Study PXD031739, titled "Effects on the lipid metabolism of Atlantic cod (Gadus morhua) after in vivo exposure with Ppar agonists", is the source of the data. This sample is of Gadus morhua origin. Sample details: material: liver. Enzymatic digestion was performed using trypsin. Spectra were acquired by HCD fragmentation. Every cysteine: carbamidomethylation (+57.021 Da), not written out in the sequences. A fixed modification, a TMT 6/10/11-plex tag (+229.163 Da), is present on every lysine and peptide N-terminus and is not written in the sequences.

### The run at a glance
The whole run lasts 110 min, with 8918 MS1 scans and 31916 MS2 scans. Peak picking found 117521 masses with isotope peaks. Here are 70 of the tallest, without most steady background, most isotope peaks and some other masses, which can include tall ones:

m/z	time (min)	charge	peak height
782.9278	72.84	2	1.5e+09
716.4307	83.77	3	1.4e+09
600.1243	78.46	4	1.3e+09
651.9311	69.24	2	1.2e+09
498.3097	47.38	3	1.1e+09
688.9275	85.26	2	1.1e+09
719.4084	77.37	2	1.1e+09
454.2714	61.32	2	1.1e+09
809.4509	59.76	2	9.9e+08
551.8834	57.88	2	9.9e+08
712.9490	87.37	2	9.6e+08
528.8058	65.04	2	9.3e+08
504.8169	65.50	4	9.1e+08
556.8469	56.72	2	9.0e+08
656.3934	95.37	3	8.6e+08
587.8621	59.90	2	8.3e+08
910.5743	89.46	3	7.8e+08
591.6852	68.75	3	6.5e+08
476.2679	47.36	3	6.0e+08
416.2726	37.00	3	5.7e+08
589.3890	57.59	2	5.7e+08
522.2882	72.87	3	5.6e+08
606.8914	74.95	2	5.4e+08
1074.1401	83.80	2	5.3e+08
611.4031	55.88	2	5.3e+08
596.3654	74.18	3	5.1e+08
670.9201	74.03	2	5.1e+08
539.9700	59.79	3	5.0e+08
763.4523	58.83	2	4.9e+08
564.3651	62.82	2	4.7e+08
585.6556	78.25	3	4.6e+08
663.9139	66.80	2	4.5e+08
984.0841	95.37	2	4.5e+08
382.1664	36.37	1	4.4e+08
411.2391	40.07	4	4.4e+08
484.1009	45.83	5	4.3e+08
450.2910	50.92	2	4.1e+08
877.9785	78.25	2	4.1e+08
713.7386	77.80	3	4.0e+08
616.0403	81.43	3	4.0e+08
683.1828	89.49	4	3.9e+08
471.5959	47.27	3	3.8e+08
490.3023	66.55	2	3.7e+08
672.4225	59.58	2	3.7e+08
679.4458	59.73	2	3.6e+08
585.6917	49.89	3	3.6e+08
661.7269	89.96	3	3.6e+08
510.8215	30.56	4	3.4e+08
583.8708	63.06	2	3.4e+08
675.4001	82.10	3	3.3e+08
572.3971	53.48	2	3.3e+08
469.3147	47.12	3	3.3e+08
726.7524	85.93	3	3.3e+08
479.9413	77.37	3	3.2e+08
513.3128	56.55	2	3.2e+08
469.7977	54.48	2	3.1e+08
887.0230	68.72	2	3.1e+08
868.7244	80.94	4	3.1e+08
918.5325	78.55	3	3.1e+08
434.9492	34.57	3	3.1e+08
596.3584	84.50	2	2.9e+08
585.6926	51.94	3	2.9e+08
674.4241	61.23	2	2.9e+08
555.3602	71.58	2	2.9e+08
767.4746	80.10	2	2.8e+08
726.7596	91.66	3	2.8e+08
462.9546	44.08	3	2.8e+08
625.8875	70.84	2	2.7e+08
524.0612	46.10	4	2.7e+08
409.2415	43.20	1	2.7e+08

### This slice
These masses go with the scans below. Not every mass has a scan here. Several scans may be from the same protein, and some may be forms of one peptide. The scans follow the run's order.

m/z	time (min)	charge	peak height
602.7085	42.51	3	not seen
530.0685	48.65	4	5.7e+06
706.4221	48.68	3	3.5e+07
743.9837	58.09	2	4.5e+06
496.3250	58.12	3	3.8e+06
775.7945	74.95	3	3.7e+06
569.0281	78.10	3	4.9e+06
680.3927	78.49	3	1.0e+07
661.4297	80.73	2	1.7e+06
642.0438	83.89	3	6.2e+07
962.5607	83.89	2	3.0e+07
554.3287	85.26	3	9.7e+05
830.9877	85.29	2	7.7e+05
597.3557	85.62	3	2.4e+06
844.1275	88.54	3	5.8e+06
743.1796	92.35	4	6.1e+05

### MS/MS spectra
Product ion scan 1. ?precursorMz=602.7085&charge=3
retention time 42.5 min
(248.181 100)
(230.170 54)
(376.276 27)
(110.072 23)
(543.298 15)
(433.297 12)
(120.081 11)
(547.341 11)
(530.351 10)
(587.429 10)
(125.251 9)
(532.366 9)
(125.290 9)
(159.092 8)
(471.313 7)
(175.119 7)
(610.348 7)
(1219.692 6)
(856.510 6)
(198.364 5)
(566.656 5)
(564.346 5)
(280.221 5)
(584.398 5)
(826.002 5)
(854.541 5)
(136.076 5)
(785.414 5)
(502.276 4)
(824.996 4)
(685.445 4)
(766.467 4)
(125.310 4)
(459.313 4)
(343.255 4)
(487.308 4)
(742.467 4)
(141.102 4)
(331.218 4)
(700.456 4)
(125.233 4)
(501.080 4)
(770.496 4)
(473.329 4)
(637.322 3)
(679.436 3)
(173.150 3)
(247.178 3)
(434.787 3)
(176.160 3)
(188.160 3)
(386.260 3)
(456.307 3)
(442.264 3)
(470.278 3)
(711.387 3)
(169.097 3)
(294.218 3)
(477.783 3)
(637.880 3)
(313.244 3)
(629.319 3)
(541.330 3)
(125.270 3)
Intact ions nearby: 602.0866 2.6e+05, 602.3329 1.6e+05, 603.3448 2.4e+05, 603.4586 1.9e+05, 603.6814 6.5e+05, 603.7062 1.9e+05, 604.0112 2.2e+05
Interpreted peaks: y1 +K at 376.276; y2 +G at 433.297; y3 +V at 532.366; y4 +F at 679.436; y5 +S at 766.467; y10 at 1219.692; y10++ at 610.348; b1 +K at 587.429; b1++ at 294.218; b4++ +PPS at 434.787; b7++ +ATS at 564.346; b8++ +F at 637.880; immonium F at 120.081; intact tag at 230.170
Call: KPPSATSFVGK
Certainty: 99%
Protein: Telomerase RNA component interacting RNase (trir, A0A8C5B795)

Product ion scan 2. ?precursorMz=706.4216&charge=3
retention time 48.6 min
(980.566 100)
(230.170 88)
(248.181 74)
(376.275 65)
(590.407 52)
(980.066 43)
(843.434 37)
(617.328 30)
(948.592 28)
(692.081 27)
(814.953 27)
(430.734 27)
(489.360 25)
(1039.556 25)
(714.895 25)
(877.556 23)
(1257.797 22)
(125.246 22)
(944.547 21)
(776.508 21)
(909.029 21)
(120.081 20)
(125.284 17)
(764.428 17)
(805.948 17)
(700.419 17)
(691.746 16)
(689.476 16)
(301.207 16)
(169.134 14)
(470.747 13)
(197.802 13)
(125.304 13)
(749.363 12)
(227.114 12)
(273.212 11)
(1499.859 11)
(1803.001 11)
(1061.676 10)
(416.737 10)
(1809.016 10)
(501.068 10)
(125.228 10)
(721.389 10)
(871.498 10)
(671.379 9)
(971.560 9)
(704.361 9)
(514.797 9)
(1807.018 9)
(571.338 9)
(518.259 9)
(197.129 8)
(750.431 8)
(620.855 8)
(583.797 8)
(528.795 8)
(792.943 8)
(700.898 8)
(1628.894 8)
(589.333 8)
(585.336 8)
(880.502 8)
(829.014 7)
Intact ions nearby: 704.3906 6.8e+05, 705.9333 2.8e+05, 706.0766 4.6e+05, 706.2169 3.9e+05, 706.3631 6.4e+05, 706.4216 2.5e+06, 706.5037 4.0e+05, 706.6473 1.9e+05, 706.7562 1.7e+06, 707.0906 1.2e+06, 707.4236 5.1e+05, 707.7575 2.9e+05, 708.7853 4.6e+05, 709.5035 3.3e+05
Interpreted peaks: y1 +K at 376.275; y2 +I at 489.360; y3 +T at 590.407; y4 +V at 689.476; y5 +S at 776.508; y6 +T at 877.556; y7 +A at 948.592; y8 +I at 1061.676; y10 +PV at 1257.797; y14++ at 829.014; y15++ +C at 909.029; b1 +A at 301.207; b3 +CG at 518.259; b4 +V at 617.328; b5 +S at 704.361; b6++ +R at 430.734; b8++ +PV at 528.795; b9++ +I at 585.336; b10++ +A at 620.855; b11++ +T at 671.379; b12++ +S at 714.895; b13++ +V at 764.428; b14 +T at 1628.894; b14++ at 814.953; b15++ +I at 871.498; b6-NH3 at 843.434; b7-NH3++ at 470.747; b8-NH3 at 1039.556; b14-H2O++ at 805.948; a1 at 273.212; a4 at 589.333; parent-H2O+++ at 700.419; int PV-CO at 169.134; int PV at 197.129; intact tag at 230.170
Call: ACGVSRPVIATSVTIK
Certainty: 99%
Protein: NHP2-like protein 1 (snu13b, A0A8C5FJ16)

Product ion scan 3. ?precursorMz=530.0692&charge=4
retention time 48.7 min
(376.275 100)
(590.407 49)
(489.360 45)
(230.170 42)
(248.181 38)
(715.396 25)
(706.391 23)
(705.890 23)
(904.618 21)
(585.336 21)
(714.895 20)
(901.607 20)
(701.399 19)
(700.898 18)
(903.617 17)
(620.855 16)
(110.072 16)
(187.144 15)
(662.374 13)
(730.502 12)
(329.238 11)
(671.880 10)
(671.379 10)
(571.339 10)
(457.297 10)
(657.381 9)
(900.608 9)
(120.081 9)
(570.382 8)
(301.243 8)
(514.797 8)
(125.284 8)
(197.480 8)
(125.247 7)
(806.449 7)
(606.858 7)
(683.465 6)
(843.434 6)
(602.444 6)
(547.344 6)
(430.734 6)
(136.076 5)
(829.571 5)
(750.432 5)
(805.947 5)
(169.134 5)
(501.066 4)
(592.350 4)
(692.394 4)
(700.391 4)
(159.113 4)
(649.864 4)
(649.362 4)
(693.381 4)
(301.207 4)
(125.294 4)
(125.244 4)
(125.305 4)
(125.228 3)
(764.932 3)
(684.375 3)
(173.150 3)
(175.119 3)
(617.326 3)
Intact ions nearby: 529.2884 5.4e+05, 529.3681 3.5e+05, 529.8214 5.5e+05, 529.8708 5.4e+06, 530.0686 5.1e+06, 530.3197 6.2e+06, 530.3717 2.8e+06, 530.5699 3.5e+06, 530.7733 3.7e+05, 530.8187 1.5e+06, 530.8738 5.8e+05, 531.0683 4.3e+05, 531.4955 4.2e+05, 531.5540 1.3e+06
The same neutral mass as scan 2, at another charge and at about the same time. Shared peaks include scan 2's b6++, b9++, b10++, b11++, b12++, y1, y2 and y3.
Interpreted peaks: y1 +K at 376.275; y2 +I at 489.360; y3 +T at 590.407; b1 +A at 301.207; b4 +CGV at 617.326; b6++ +SR at 430.734; b9++ +PVI at 585.336; b10++ +A at 620.855; b11++ +T at 671.379; b12++ +S at 714.895; b6-NH3 at 843.434; b11-H2O++ at 662.374; b12-H2O++ at 705.890; b14-H2O++ at 805.947; intact tag at 230.170; b11++ isotope at 671.880; b12-H2O++ isotope at 706.391; b12++ isotope at 715.396; b14-H2O++ isotope at 806.449
Call: ACGVSRPVIATSVTIK
Certainty: 99%
Protein: NHP2-like protein 1 (snu13b, A0A8C5FJ16)

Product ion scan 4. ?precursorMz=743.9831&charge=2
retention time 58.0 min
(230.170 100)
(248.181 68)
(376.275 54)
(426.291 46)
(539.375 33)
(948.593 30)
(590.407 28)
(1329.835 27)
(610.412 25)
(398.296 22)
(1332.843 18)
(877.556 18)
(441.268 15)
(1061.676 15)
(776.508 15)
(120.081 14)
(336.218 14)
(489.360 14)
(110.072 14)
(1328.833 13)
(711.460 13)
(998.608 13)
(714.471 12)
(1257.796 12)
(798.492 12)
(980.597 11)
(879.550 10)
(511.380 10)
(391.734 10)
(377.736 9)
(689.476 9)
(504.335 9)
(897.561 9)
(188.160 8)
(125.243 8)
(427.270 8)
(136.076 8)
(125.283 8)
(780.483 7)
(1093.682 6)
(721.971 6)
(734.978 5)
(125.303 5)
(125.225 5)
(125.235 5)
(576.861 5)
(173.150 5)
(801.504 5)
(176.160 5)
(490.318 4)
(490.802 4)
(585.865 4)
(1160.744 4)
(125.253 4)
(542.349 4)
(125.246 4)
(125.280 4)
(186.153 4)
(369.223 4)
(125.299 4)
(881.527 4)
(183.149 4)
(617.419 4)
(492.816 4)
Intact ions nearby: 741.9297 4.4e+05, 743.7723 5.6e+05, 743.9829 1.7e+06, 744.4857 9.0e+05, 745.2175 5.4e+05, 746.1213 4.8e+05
Compared with scan 2, the neutral mass is about 630.29 Da lighter. The peaks in common include scan 2's y1, y2, y3, y4, y5, y6, y7 and y8. Shifted by that mass: scan 2's b14 to 998.608 (b8 here).
Interpreted peaks: y1 +K at 376.275; y2 +I at 489.360; y3 +T at 590.407; y4 +V at 689.476; y5 +S at 776.508; y6 +T at 877.556; y7 +A at 948.593; y8 +I at 1061.676; y9 +V at 1160.744; b2 +PV at 426.291; b3 +I at 539.375; b4 +A at 610.412; b5 +T at 711.460; b6 +S at 798.492; b7 +V at 897.561; b8 +T at 998.608; b6-H2O at 780.483; b7-H2O at 879.550; b8-H2O at 980.597; b9-H2O at 1093.682; a2 at 398.296; a3 at 511.380; parent-H2O++ at 734.978; intact tag at 230.170
Call: PVIATSVTIK
Certainty: 99%
Protein: NHP2-like protein 1 (snu13b, A0A8C5FJ16)

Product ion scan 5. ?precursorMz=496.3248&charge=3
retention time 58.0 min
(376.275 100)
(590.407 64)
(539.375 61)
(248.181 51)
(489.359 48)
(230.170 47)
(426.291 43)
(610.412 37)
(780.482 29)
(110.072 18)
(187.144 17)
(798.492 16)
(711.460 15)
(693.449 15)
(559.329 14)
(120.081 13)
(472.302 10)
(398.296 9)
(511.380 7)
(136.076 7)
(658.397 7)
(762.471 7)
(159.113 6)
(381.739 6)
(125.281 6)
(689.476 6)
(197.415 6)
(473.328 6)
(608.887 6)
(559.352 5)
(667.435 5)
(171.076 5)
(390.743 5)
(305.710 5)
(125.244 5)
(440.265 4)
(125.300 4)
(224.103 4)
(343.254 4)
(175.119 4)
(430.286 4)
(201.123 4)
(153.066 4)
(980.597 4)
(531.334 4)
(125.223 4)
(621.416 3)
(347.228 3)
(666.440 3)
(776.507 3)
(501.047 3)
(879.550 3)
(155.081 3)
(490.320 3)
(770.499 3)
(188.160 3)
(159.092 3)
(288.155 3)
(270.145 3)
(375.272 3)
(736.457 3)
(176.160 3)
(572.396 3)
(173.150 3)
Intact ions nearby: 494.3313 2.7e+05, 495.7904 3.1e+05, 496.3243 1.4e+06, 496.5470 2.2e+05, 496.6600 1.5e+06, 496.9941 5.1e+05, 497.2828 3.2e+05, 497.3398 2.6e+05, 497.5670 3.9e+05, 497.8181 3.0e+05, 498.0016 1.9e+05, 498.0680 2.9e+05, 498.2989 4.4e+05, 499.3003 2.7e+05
Same neutral mass as scan 4, in a different charge state and at about the same time. Shared peaks include scan 4's b4, b5, b6, y1, y2, y3, y4 and y5.
Interpreted peaks: y1 +K at 376.275; y2 +I at 489.359; y3 +T at 590.407; y4 +V at 689.476; y5 +S at 776.507; b2 +PV at 426.291; b3 +I at 539.375; b4 +A at 610.412; b5 +T at 711.460; b6 +S at 798.492; y3-H2O at 572.396; b5-H2O at 693.449; b6-H2O at 780.482; b7-H2O at 879.550; b8-H2O at 980.597; a2 at 398.296; a3 at 511.380; a6 at 770.499; parent-H2O+++ at 490.320; int VT at 201.123; int TSV-H2O at 270.145; int TSV at 288.155; intact tag at 230.170
Call: PVIATSVTIK
Certainty: 99%
Protein: NHP2-like protein 1 (snu13b, A0A8C5FJ16)

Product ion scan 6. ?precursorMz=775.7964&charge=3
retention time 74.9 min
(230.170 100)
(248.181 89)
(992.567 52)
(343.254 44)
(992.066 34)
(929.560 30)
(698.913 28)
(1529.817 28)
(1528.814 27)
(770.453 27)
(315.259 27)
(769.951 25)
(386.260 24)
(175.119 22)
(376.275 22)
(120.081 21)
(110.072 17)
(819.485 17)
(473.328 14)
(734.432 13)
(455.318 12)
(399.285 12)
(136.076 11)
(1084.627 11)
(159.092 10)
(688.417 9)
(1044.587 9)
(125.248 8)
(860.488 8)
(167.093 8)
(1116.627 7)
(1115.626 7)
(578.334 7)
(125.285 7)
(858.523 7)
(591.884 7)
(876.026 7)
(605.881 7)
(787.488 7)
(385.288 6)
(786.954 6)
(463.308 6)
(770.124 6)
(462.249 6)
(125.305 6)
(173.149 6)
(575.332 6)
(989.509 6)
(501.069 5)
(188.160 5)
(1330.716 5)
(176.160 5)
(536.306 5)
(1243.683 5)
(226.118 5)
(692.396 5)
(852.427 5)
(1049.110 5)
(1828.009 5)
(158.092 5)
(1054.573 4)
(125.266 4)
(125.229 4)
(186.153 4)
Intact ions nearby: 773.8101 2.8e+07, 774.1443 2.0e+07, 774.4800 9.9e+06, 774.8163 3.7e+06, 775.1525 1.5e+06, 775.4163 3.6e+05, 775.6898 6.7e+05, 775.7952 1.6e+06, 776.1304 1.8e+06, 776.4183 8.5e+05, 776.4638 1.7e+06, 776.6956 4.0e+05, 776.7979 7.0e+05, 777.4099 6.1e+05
Interpreted peaks: y1 +R at 175.119; y4 +GMV at 462.249; y5 +L at 575.332; y6 +L at 688.417; y7 +V at 787.488; y8 +A at 858.523; y9 +A at 929.560; y10 +D at 1044.587; y11 +A at 1115.626; y12 +Q at 1243.683; y13 +S at 1330.716; y15 +PT at 1528.814; y17++ +PK at 992.066; b1 +L at 343.254; b3++ +PK at 399.285; b7++ at 605.881; b9++ +AD at 698.913; b10++ +A at 734.432; b11++ +A at 769.951; b12++ +V at 819.485; b13++ +L at 876.026; y1-NH3 at 158.092; y7-NH3 at 770.453; a1 at 315.259; parent-NH3+++ at 770.124; int PK at 455.318; intact tag at 230.170; y17++ isotope at 992.567; y11 isotope at 1116.627; y15 isotope at 1529.817
Call: LPKPTSQADAAVLLGMVR
Certainty: 99%
Protein: E1 ubiquitin-activating enzyme (uba7, A0A8C5ALW7)

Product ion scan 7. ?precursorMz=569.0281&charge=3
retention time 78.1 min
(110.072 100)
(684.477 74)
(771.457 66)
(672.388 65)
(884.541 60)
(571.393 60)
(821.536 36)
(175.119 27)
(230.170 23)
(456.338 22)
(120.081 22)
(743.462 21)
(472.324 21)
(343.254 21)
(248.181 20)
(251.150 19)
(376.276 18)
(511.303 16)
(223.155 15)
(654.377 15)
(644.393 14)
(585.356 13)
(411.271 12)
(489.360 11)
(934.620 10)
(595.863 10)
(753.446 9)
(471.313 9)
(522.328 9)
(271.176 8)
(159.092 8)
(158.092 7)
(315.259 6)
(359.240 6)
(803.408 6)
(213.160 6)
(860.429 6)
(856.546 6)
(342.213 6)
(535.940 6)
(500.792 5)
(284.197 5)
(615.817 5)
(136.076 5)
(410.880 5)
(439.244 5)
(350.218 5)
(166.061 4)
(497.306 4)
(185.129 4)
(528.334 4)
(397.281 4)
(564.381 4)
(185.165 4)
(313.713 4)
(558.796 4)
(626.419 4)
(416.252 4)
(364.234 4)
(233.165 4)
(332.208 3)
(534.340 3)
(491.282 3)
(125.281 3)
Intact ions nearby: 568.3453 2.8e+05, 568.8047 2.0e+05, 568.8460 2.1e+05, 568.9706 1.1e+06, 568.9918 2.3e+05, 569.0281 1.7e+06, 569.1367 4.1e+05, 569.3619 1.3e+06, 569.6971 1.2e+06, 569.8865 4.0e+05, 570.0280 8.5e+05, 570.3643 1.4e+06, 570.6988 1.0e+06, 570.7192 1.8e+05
Interpreted peaks: y1 +R at 175.119; y3 +AL at 359.240; y4 +L at 472.324; y5 +V at 571.393; y6 +L at 684.477; y7 +H at 821.536; y7++ at 411.271; y8 +L at 934.620; b1 +I at 343.254; b2 +Q at 471.313; b3 +G at 528.334; b4 +G at 585.356; b5 +S at 672.388; b6 +V at 771.457; b7 +L at 884.541; b8++ +H at 511.303; y1-NH3 at 158.092; y2-NH3 at 271.176; y3-NH3 at 342.213; b5-H2O at 654.377; b6-H2O at 753.446; a1 at 315.259; a5 at 644.393; a6 at 743.462; a7 at 856.546; int LA at 185.129; int VL-CO at 185.165; int VL at 213.160; int LH-CO at 223.155; int LH at 251.150; int VLA at 284.197; int VLH at 350.218; int LHL at 364.234; int LVLA at 397.281; immonium H at 110.072; intact tag at 230.170
Call: IQGGSVLHLVLALR
Certainty: 99%
Protein: Ubiquitin-like protein NEDD8 (A0A8C5ATZ2)

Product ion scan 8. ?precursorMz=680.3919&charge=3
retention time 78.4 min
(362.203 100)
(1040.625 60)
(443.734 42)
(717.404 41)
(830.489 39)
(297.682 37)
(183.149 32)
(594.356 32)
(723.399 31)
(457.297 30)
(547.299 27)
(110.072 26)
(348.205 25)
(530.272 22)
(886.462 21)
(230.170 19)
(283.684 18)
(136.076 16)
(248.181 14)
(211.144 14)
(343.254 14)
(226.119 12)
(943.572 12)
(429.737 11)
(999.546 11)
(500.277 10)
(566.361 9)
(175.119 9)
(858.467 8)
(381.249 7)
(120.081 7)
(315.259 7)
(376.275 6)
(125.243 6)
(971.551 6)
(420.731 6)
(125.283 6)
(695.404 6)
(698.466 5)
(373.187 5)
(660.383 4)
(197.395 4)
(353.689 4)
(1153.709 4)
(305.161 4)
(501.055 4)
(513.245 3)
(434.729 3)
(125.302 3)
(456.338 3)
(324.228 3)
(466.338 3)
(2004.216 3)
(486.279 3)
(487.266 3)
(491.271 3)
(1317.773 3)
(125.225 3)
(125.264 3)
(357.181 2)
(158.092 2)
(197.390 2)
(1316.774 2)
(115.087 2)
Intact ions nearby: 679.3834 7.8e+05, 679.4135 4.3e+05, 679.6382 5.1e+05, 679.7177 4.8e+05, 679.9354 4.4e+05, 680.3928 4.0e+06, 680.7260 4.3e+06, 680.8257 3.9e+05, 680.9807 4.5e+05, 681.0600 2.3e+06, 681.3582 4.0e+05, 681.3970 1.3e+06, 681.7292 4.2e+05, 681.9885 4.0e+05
Interpreted peaks: y1 +R at 175.119; y4 +PQF at 547.299; y5 +L at 660.383; y6 +G at 717.404; y7 +L at 830.489; y8 +I at 943.572; y9 +P at 1040.625; y10 +L at 1153.709; y11 +Y at 1316.774; b1 +L at 343.254; b2 +N at 457.297; b3 +H at 594.356; b3++ at 297.682; b4 +E at 723.399; b4++ at 362.203; b5 +Y at 886.462; b5++ at 443.734; b6 +L at 999.546; b6++ at 500.277; y1-NH3 at 158.092; y2-NH3 at 305.161; y4-NH3 at 530.272; b4-NH3++ at 353.689; b5-H2O++ at 434.729; b6-H2O++ at 491.271; a1 at 315.259; a3 at 566.361; a4 at 695.404; a5 at 858.467; a6 at 971.551; int LP-CO at 183.149; int LP at 211.144; int PQ at 226.119; int LPI at 324.228; int PQF at 373.187; int PILG at 381.249; immonium H at 110.072; immonium F at 120.081; immonium Y at 136.076; intact tag at 230.170; y11 isotope at 1317.773
Call: LNHEYLPILGLPQFR
Certainty: 99%
Protein: Aspartate aminotransferase (GOT1, A0A8C4ZQH7)

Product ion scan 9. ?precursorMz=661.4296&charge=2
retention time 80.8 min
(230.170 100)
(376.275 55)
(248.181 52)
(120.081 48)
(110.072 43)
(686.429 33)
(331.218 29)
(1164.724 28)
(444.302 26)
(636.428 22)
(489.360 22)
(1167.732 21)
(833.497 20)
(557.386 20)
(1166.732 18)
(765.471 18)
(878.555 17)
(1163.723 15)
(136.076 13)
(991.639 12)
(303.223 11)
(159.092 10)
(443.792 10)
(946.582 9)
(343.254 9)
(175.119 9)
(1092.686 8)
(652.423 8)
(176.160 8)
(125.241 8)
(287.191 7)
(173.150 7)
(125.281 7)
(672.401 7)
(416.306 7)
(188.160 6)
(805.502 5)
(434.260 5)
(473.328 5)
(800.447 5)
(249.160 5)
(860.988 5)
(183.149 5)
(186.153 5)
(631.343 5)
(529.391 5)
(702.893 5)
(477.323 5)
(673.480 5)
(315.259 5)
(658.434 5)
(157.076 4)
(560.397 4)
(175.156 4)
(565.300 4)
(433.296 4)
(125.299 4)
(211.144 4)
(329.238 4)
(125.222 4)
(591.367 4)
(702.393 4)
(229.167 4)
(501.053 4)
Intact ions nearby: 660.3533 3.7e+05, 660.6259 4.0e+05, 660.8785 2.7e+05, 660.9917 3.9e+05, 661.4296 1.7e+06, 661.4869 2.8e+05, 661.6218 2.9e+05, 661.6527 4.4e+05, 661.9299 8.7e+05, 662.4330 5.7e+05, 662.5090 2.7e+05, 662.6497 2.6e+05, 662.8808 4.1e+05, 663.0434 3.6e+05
Interpreted peaks: y1 +K at 376.275; y2 +L at 489.360; y3 +F at 636.428; y4 +E at 765.471; y5 +L at 878.555; y6 +L at 991.639; b1 +T at 331.218; b2 +L at 444.302; b3 +L at 557.386; b4 +E at 686.429; b5 +F at 833.497; b6 +L at 946.582; a1 at 303.223; a2 at 416.306; a3 at 529.391; a4 at 658.434; a5 at 805.502; parent-H2O++ at 652.423; immonium F at 120.081; intact tag at 230.170
Call: TLLEFLK
Certainty: 99%
Protein: Translation initiation factor eIF2B subunit alpha (EIF2B1, A0A8C5ALI3)

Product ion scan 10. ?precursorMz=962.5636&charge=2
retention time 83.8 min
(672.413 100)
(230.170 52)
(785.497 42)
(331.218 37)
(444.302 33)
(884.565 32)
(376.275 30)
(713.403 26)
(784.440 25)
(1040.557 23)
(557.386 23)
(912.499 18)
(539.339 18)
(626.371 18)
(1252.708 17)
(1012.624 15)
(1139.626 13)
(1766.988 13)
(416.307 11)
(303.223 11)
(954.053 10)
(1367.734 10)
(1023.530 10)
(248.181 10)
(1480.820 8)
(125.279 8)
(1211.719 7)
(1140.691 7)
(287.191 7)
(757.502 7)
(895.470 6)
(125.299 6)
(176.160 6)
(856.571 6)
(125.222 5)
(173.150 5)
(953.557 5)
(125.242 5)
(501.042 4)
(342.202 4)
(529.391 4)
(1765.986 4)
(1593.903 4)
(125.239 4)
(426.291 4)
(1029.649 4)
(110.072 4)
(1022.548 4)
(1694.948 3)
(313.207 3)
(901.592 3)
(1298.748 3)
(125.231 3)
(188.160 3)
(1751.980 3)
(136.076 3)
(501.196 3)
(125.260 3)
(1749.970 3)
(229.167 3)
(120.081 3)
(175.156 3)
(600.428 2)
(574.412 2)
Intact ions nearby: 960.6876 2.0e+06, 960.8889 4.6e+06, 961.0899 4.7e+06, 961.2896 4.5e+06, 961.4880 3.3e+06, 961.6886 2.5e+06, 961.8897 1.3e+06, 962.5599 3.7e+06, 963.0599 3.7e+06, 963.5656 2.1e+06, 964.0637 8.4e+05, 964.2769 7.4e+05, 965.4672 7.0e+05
Interpreted peaks: y1 +K at 376.275; y2 +Y at 539.339; y3 +S at 626.371; y4 +S at 713.403; y5 +A at 784.440; y6 +Q at 912.499; y7 +Q at 1040.557; y8 +V at 1139.626; y9 +L at 1252.708; y10 +D at 1367.734; y11 +L at 1480.820; y12 +I at 1593.903; b1 +T at 331.218; b2 +I at 444.302; b3 +L at 557.386; b4 +D at 672.413; b5 +L at 785.497; b6 +V at 884.565; b7 +Q at 1012.624; b8 +Q at 1140.691; b9 +A at 1211.719; b10 +S at 1298.748; y6-NH3 at 895.470; y7-H2O at 1022.548; y7-NH3 at 1023.530; b2-H2O at 426.291; a1 at 303.223; a2 at 416.307; a3 at 529.391; a5 at 757.502; a6 at 856.571; parent-H2O++ at 953.557; parent-NH3++ at 954.053; int ILD at 342.202; immonium Y at 136.076; intact tag at 230.170
Call: TILDLVQQASSYK
Certainty: 99%
Protein: NHP2-like protein 1 (snu13b, A0A8C5FJ16)

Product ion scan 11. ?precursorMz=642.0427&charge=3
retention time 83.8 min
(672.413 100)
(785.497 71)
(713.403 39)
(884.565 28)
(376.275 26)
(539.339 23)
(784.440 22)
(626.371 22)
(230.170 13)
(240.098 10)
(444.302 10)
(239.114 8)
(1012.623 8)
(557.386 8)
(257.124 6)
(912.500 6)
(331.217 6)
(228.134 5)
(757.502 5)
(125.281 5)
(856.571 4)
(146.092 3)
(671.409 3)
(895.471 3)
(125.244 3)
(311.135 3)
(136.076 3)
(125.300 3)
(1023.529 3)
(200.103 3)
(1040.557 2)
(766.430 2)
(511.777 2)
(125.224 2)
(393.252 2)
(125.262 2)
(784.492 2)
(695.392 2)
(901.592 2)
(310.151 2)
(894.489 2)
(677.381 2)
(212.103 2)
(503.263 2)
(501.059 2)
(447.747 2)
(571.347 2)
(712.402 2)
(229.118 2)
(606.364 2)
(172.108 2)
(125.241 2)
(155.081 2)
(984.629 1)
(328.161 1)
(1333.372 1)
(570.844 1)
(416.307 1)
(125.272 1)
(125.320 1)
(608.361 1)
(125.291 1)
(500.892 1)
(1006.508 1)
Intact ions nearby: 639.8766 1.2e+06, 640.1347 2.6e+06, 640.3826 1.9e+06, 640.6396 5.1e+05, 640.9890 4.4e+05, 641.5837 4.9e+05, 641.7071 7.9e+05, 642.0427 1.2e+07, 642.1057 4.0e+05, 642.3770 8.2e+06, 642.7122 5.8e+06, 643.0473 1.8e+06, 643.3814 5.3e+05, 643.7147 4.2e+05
The same neutral mass as scan 10, at another charge and at about the same time. Recurring here: scan 10's b7, y1, y2, y3, y4, y5, y6 and y7.
Interpreted peaks: y1 +K at 376.275; y2 +Y at 539.339; y3 +S at 626.371; y4 +S at 713.403; y5 +A at 784.440; y6 +Q at 912.500; y7 +Q at 1040.557; b1 +T at 331.217; b2 +I at 444.302; b3 +L at 557.386; b4 +D at 672.413; b5 +L at 785.497; b6 +V at 884.565; b7 +Q at 1012.623; y3-H2O at 608.361; y4-H2O at 695.392; y5-H2O at 766.430; y6-H2O at 894.489; y6-NH3 at 895.471; y6-H2O++ at 447.747; y7-NH3 at 1023.529; y7-H2O++ at 511.777; a2 at 416.307; a5 at 757.502; a6 at 856.571; a7 at 984.629; int QA-CO at 172.108; int QA at 200.103; int VQ at 228.134; int LD at 229.118; int QQ at 257.124; int QQA at 328.161; immonium Y at 136.076; intact tag at 230.170
Call: TILDLVQQASSYK
Certainty: 99%
Protein: NHP2-like protein 1 (snu13b, A0A8C5FJ16)

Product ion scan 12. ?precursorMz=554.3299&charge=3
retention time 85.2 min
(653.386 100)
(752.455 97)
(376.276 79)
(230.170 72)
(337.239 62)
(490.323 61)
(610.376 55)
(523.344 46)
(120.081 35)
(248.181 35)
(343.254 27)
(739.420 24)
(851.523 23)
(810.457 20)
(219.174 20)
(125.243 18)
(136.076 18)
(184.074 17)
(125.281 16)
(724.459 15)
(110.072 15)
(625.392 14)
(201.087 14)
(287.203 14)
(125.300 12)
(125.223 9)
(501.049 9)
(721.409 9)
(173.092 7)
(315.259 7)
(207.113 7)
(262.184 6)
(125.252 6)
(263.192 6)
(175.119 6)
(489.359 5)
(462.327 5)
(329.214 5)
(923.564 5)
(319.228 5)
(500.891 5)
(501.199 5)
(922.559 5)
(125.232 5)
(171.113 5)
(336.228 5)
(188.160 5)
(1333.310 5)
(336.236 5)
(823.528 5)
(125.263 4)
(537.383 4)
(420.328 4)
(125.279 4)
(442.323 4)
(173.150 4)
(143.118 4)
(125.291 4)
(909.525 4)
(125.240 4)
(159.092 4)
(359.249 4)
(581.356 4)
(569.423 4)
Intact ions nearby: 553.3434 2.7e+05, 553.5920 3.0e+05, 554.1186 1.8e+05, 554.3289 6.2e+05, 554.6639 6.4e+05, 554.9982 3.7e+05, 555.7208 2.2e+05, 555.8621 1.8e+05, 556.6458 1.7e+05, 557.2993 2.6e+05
Interpreted peaks: y1 +K at 376.276; y2 +F at 523.344; y3 +S at 610.376; y4 +E at 739.420; y5 +A at 810.457; y6 +V at 909.525; b1 +L at 343.254; b2 +F at 490.323; b3 +Y at 653.386; b4 +V at 752.455; b5 +V at 851.523; b6 +A at 922.559; y1-NH3 at 359.249; y4-H2O at 721.409; a1 at 315.259; a2 at 462.327; a3 at 625.392; a4 at 724.459; a5 at 823.528; int VA-CO at 143.118; int VA at 171.113; int AE-CO at 173.092; int AE at 201.087; immonium F at 120.081; immonium Y at 136.076; intact tag at 230.170; b6 isotope at 923.564
Call: LFYVVAESFK
Certainty: 99%
Protein: Translation initiation factor eIF2B subunit alpha (EIF2B1, A0A8C5ALI3)

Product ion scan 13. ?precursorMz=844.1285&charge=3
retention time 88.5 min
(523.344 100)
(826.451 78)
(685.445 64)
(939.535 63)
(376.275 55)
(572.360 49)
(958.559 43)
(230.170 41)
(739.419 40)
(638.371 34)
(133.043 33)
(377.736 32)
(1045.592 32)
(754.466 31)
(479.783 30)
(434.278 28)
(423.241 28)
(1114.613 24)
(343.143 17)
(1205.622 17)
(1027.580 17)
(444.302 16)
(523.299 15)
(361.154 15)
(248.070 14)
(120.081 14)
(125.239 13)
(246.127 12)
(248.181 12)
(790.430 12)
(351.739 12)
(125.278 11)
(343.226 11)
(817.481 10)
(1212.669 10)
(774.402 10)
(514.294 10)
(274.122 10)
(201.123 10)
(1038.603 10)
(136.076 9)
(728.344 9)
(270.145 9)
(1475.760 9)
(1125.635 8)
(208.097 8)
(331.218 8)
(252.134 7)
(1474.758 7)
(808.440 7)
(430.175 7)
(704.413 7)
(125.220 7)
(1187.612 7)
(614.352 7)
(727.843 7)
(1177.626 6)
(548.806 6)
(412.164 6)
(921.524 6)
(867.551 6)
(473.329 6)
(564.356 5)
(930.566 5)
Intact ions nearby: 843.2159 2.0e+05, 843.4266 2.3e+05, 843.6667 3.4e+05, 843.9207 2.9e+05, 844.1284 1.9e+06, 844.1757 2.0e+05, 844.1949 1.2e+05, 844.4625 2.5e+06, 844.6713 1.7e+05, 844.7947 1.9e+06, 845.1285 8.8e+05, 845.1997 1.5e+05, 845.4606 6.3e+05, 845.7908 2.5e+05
Interpreted peaks: y1 +K at 376.275; y2 +F at 523.344; y3 +D at 638.371; y4 +T at 739.419; y5 +S at 826.451; y6 +L at 939.535; y7 +V at 1038.603; y8 +S at 1125.635; y9 +S at 1212.669; b1 +T at 331.218; b2 +I at 444.302; b3 +Q at 572.360; b4 +L at 685.445; b6 +CI at 958.559; b7 +S at 1045.592; b8 +C at 1205.622; y5-H2O at 808.440; y6-H2O at 921.524; b7-H2O at 1027.580; b8-H2O at 1187.612; b11-H2O at 1474.758; a6 at 930.566; a8 at 1177.626; int IS at 201.123; int LC-CO at 246.127; int SC at 248.070; int LC at 274.122; int CIS-H2O at 343.143; int CIS at 361.154; immonium F at 120.081; immonium C(cam) at 133.043; intact tag at 230.170; b11-H2O isotope at 1475.760
Call: TIQLCISCLSSVLSTDFK
Certainty: 99%
Protein: Proteasome subunit alpha type-6 (A0A8C5F886)

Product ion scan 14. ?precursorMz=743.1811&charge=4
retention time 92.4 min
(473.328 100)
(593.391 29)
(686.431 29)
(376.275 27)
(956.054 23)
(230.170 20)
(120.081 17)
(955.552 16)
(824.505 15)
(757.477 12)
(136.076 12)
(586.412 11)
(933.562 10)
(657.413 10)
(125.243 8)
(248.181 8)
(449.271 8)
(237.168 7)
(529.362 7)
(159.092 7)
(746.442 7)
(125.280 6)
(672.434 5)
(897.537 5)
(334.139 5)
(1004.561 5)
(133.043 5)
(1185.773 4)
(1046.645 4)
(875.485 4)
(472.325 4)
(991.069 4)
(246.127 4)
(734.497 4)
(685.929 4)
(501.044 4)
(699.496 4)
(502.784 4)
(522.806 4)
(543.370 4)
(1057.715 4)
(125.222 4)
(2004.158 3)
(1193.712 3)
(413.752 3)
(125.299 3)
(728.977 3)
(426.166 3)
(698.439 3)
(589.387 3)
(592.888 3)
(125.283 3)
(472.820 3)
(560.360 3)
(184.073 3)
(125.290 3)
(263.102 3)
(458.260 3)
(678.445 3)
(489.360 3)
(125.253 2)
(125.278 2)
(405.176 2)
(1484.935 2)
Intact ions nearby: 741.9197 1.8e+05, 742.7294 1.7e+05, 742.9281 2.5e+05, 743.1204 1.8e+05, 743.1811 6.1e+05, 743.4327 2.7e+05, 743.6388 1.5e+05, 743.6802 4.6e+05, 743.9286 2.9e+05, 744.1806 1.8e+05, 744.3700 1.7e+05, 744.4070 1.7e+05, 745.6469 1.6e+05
Interpreted peaks: y1 +K at 376.275; y2 +P at 473.328; y2++ at 237.168; y3 +L at 586.412; y4 +C at 746.442; y5 +E at 875.485; b2 +FK at 734.497; b4++ +PL at 472.820; b5 +I at 1057.715; b5++ at 529.362; b6 +Q at 1185.773; b6++ at 593.391; b7++ +W at 686.431; b8 +L at 1484.935; b9++ +Y at 824.505; b11++ +FD at 955.552; b12++ +A at 991.069; int FD at 263.102; int FDA at 334.139; int YFD at 426.166; immonium F at 120.081; immonium C(cam) at 133.043; immonium Y at 136.076; immonium W at 159.092; intact tag at 230.170; b11++ isotope at 956.054
Call: FKPLIQWLYFDALECLPK at M+1
Certainty: 99%
Protein: E1 ubiquitin-activating enzyme (uba7, A0A8C5ALW7)

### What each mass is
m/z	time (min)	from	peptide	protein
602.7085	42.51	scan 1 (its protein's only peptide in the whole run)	KPPSATSFVGK	trir (rests on one peptide)
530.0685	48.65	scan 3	ACGVSRPVIATSVTIK	snu13b
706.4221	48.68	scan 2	ACGVSRPVIATSVTIK	snu13b
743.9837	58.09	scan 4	PVIATSVTIK	snu13b
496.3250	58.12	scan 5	PVIATSVTIK	snu13b
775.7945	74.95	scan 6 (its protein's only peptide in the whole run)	LPKPTSQADAAVLLGMVR	uba7 (rests on one peptide)
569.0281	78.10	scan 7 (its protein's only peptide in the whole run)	IQGGSVLHLVLALR	Ubiquitin-like protein NEDD8 (A0A8C5ATZ2) (rests on one peptide)
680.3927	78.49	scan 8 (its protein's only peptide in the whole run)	LNHEYLPILGLPQFR	GOT1 (rests on one peptide)
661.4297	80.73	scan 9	TLLEFLK	EIF2B1
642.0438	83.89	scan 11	TILDLVQQASSYK	snu13b
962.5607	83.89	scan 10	TILDLVQQASSYK	snu13b
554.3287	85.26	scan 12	LFYVVAESFK	EIF2B1
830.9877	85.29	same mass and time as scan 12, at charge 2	LFYVVAESFK	EIF2B1
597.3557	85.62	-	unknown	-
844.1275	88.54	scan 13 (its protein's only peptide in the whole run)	TIQLCISCLSSVLSTDFK	Proteasome subunit alpha type-6 (A0A8C5F886) (rests on one peptide)
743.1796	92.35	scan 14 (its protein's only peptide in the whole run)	FKPLIQWLYFDALECLPK at M+1	uba7 (rests on one peptide)

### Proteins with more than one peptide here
- Scans 2, 3, 4, 5, 10 and 11: 3 peptides of NHP2-like protein 1 (snu13b, A0A8C5FJ16). These scans cover residues 23-35 and 94-109 of its 130 residues.
- Scans 6 and 14: 2 peptides of E1 ubiquitin-activating enzyme (uba7, A0A8C5ALW7). These scans cover residues 307-324 and 374-391 of its 1022 residues.
- Scans 9 and 12: 2 peptides of Translation initiation factor eIF2B subunit alpha (EIF2B1, A0A8C5ALI3). These scans cover residues 50-56 and 246-255 of its 323 residues.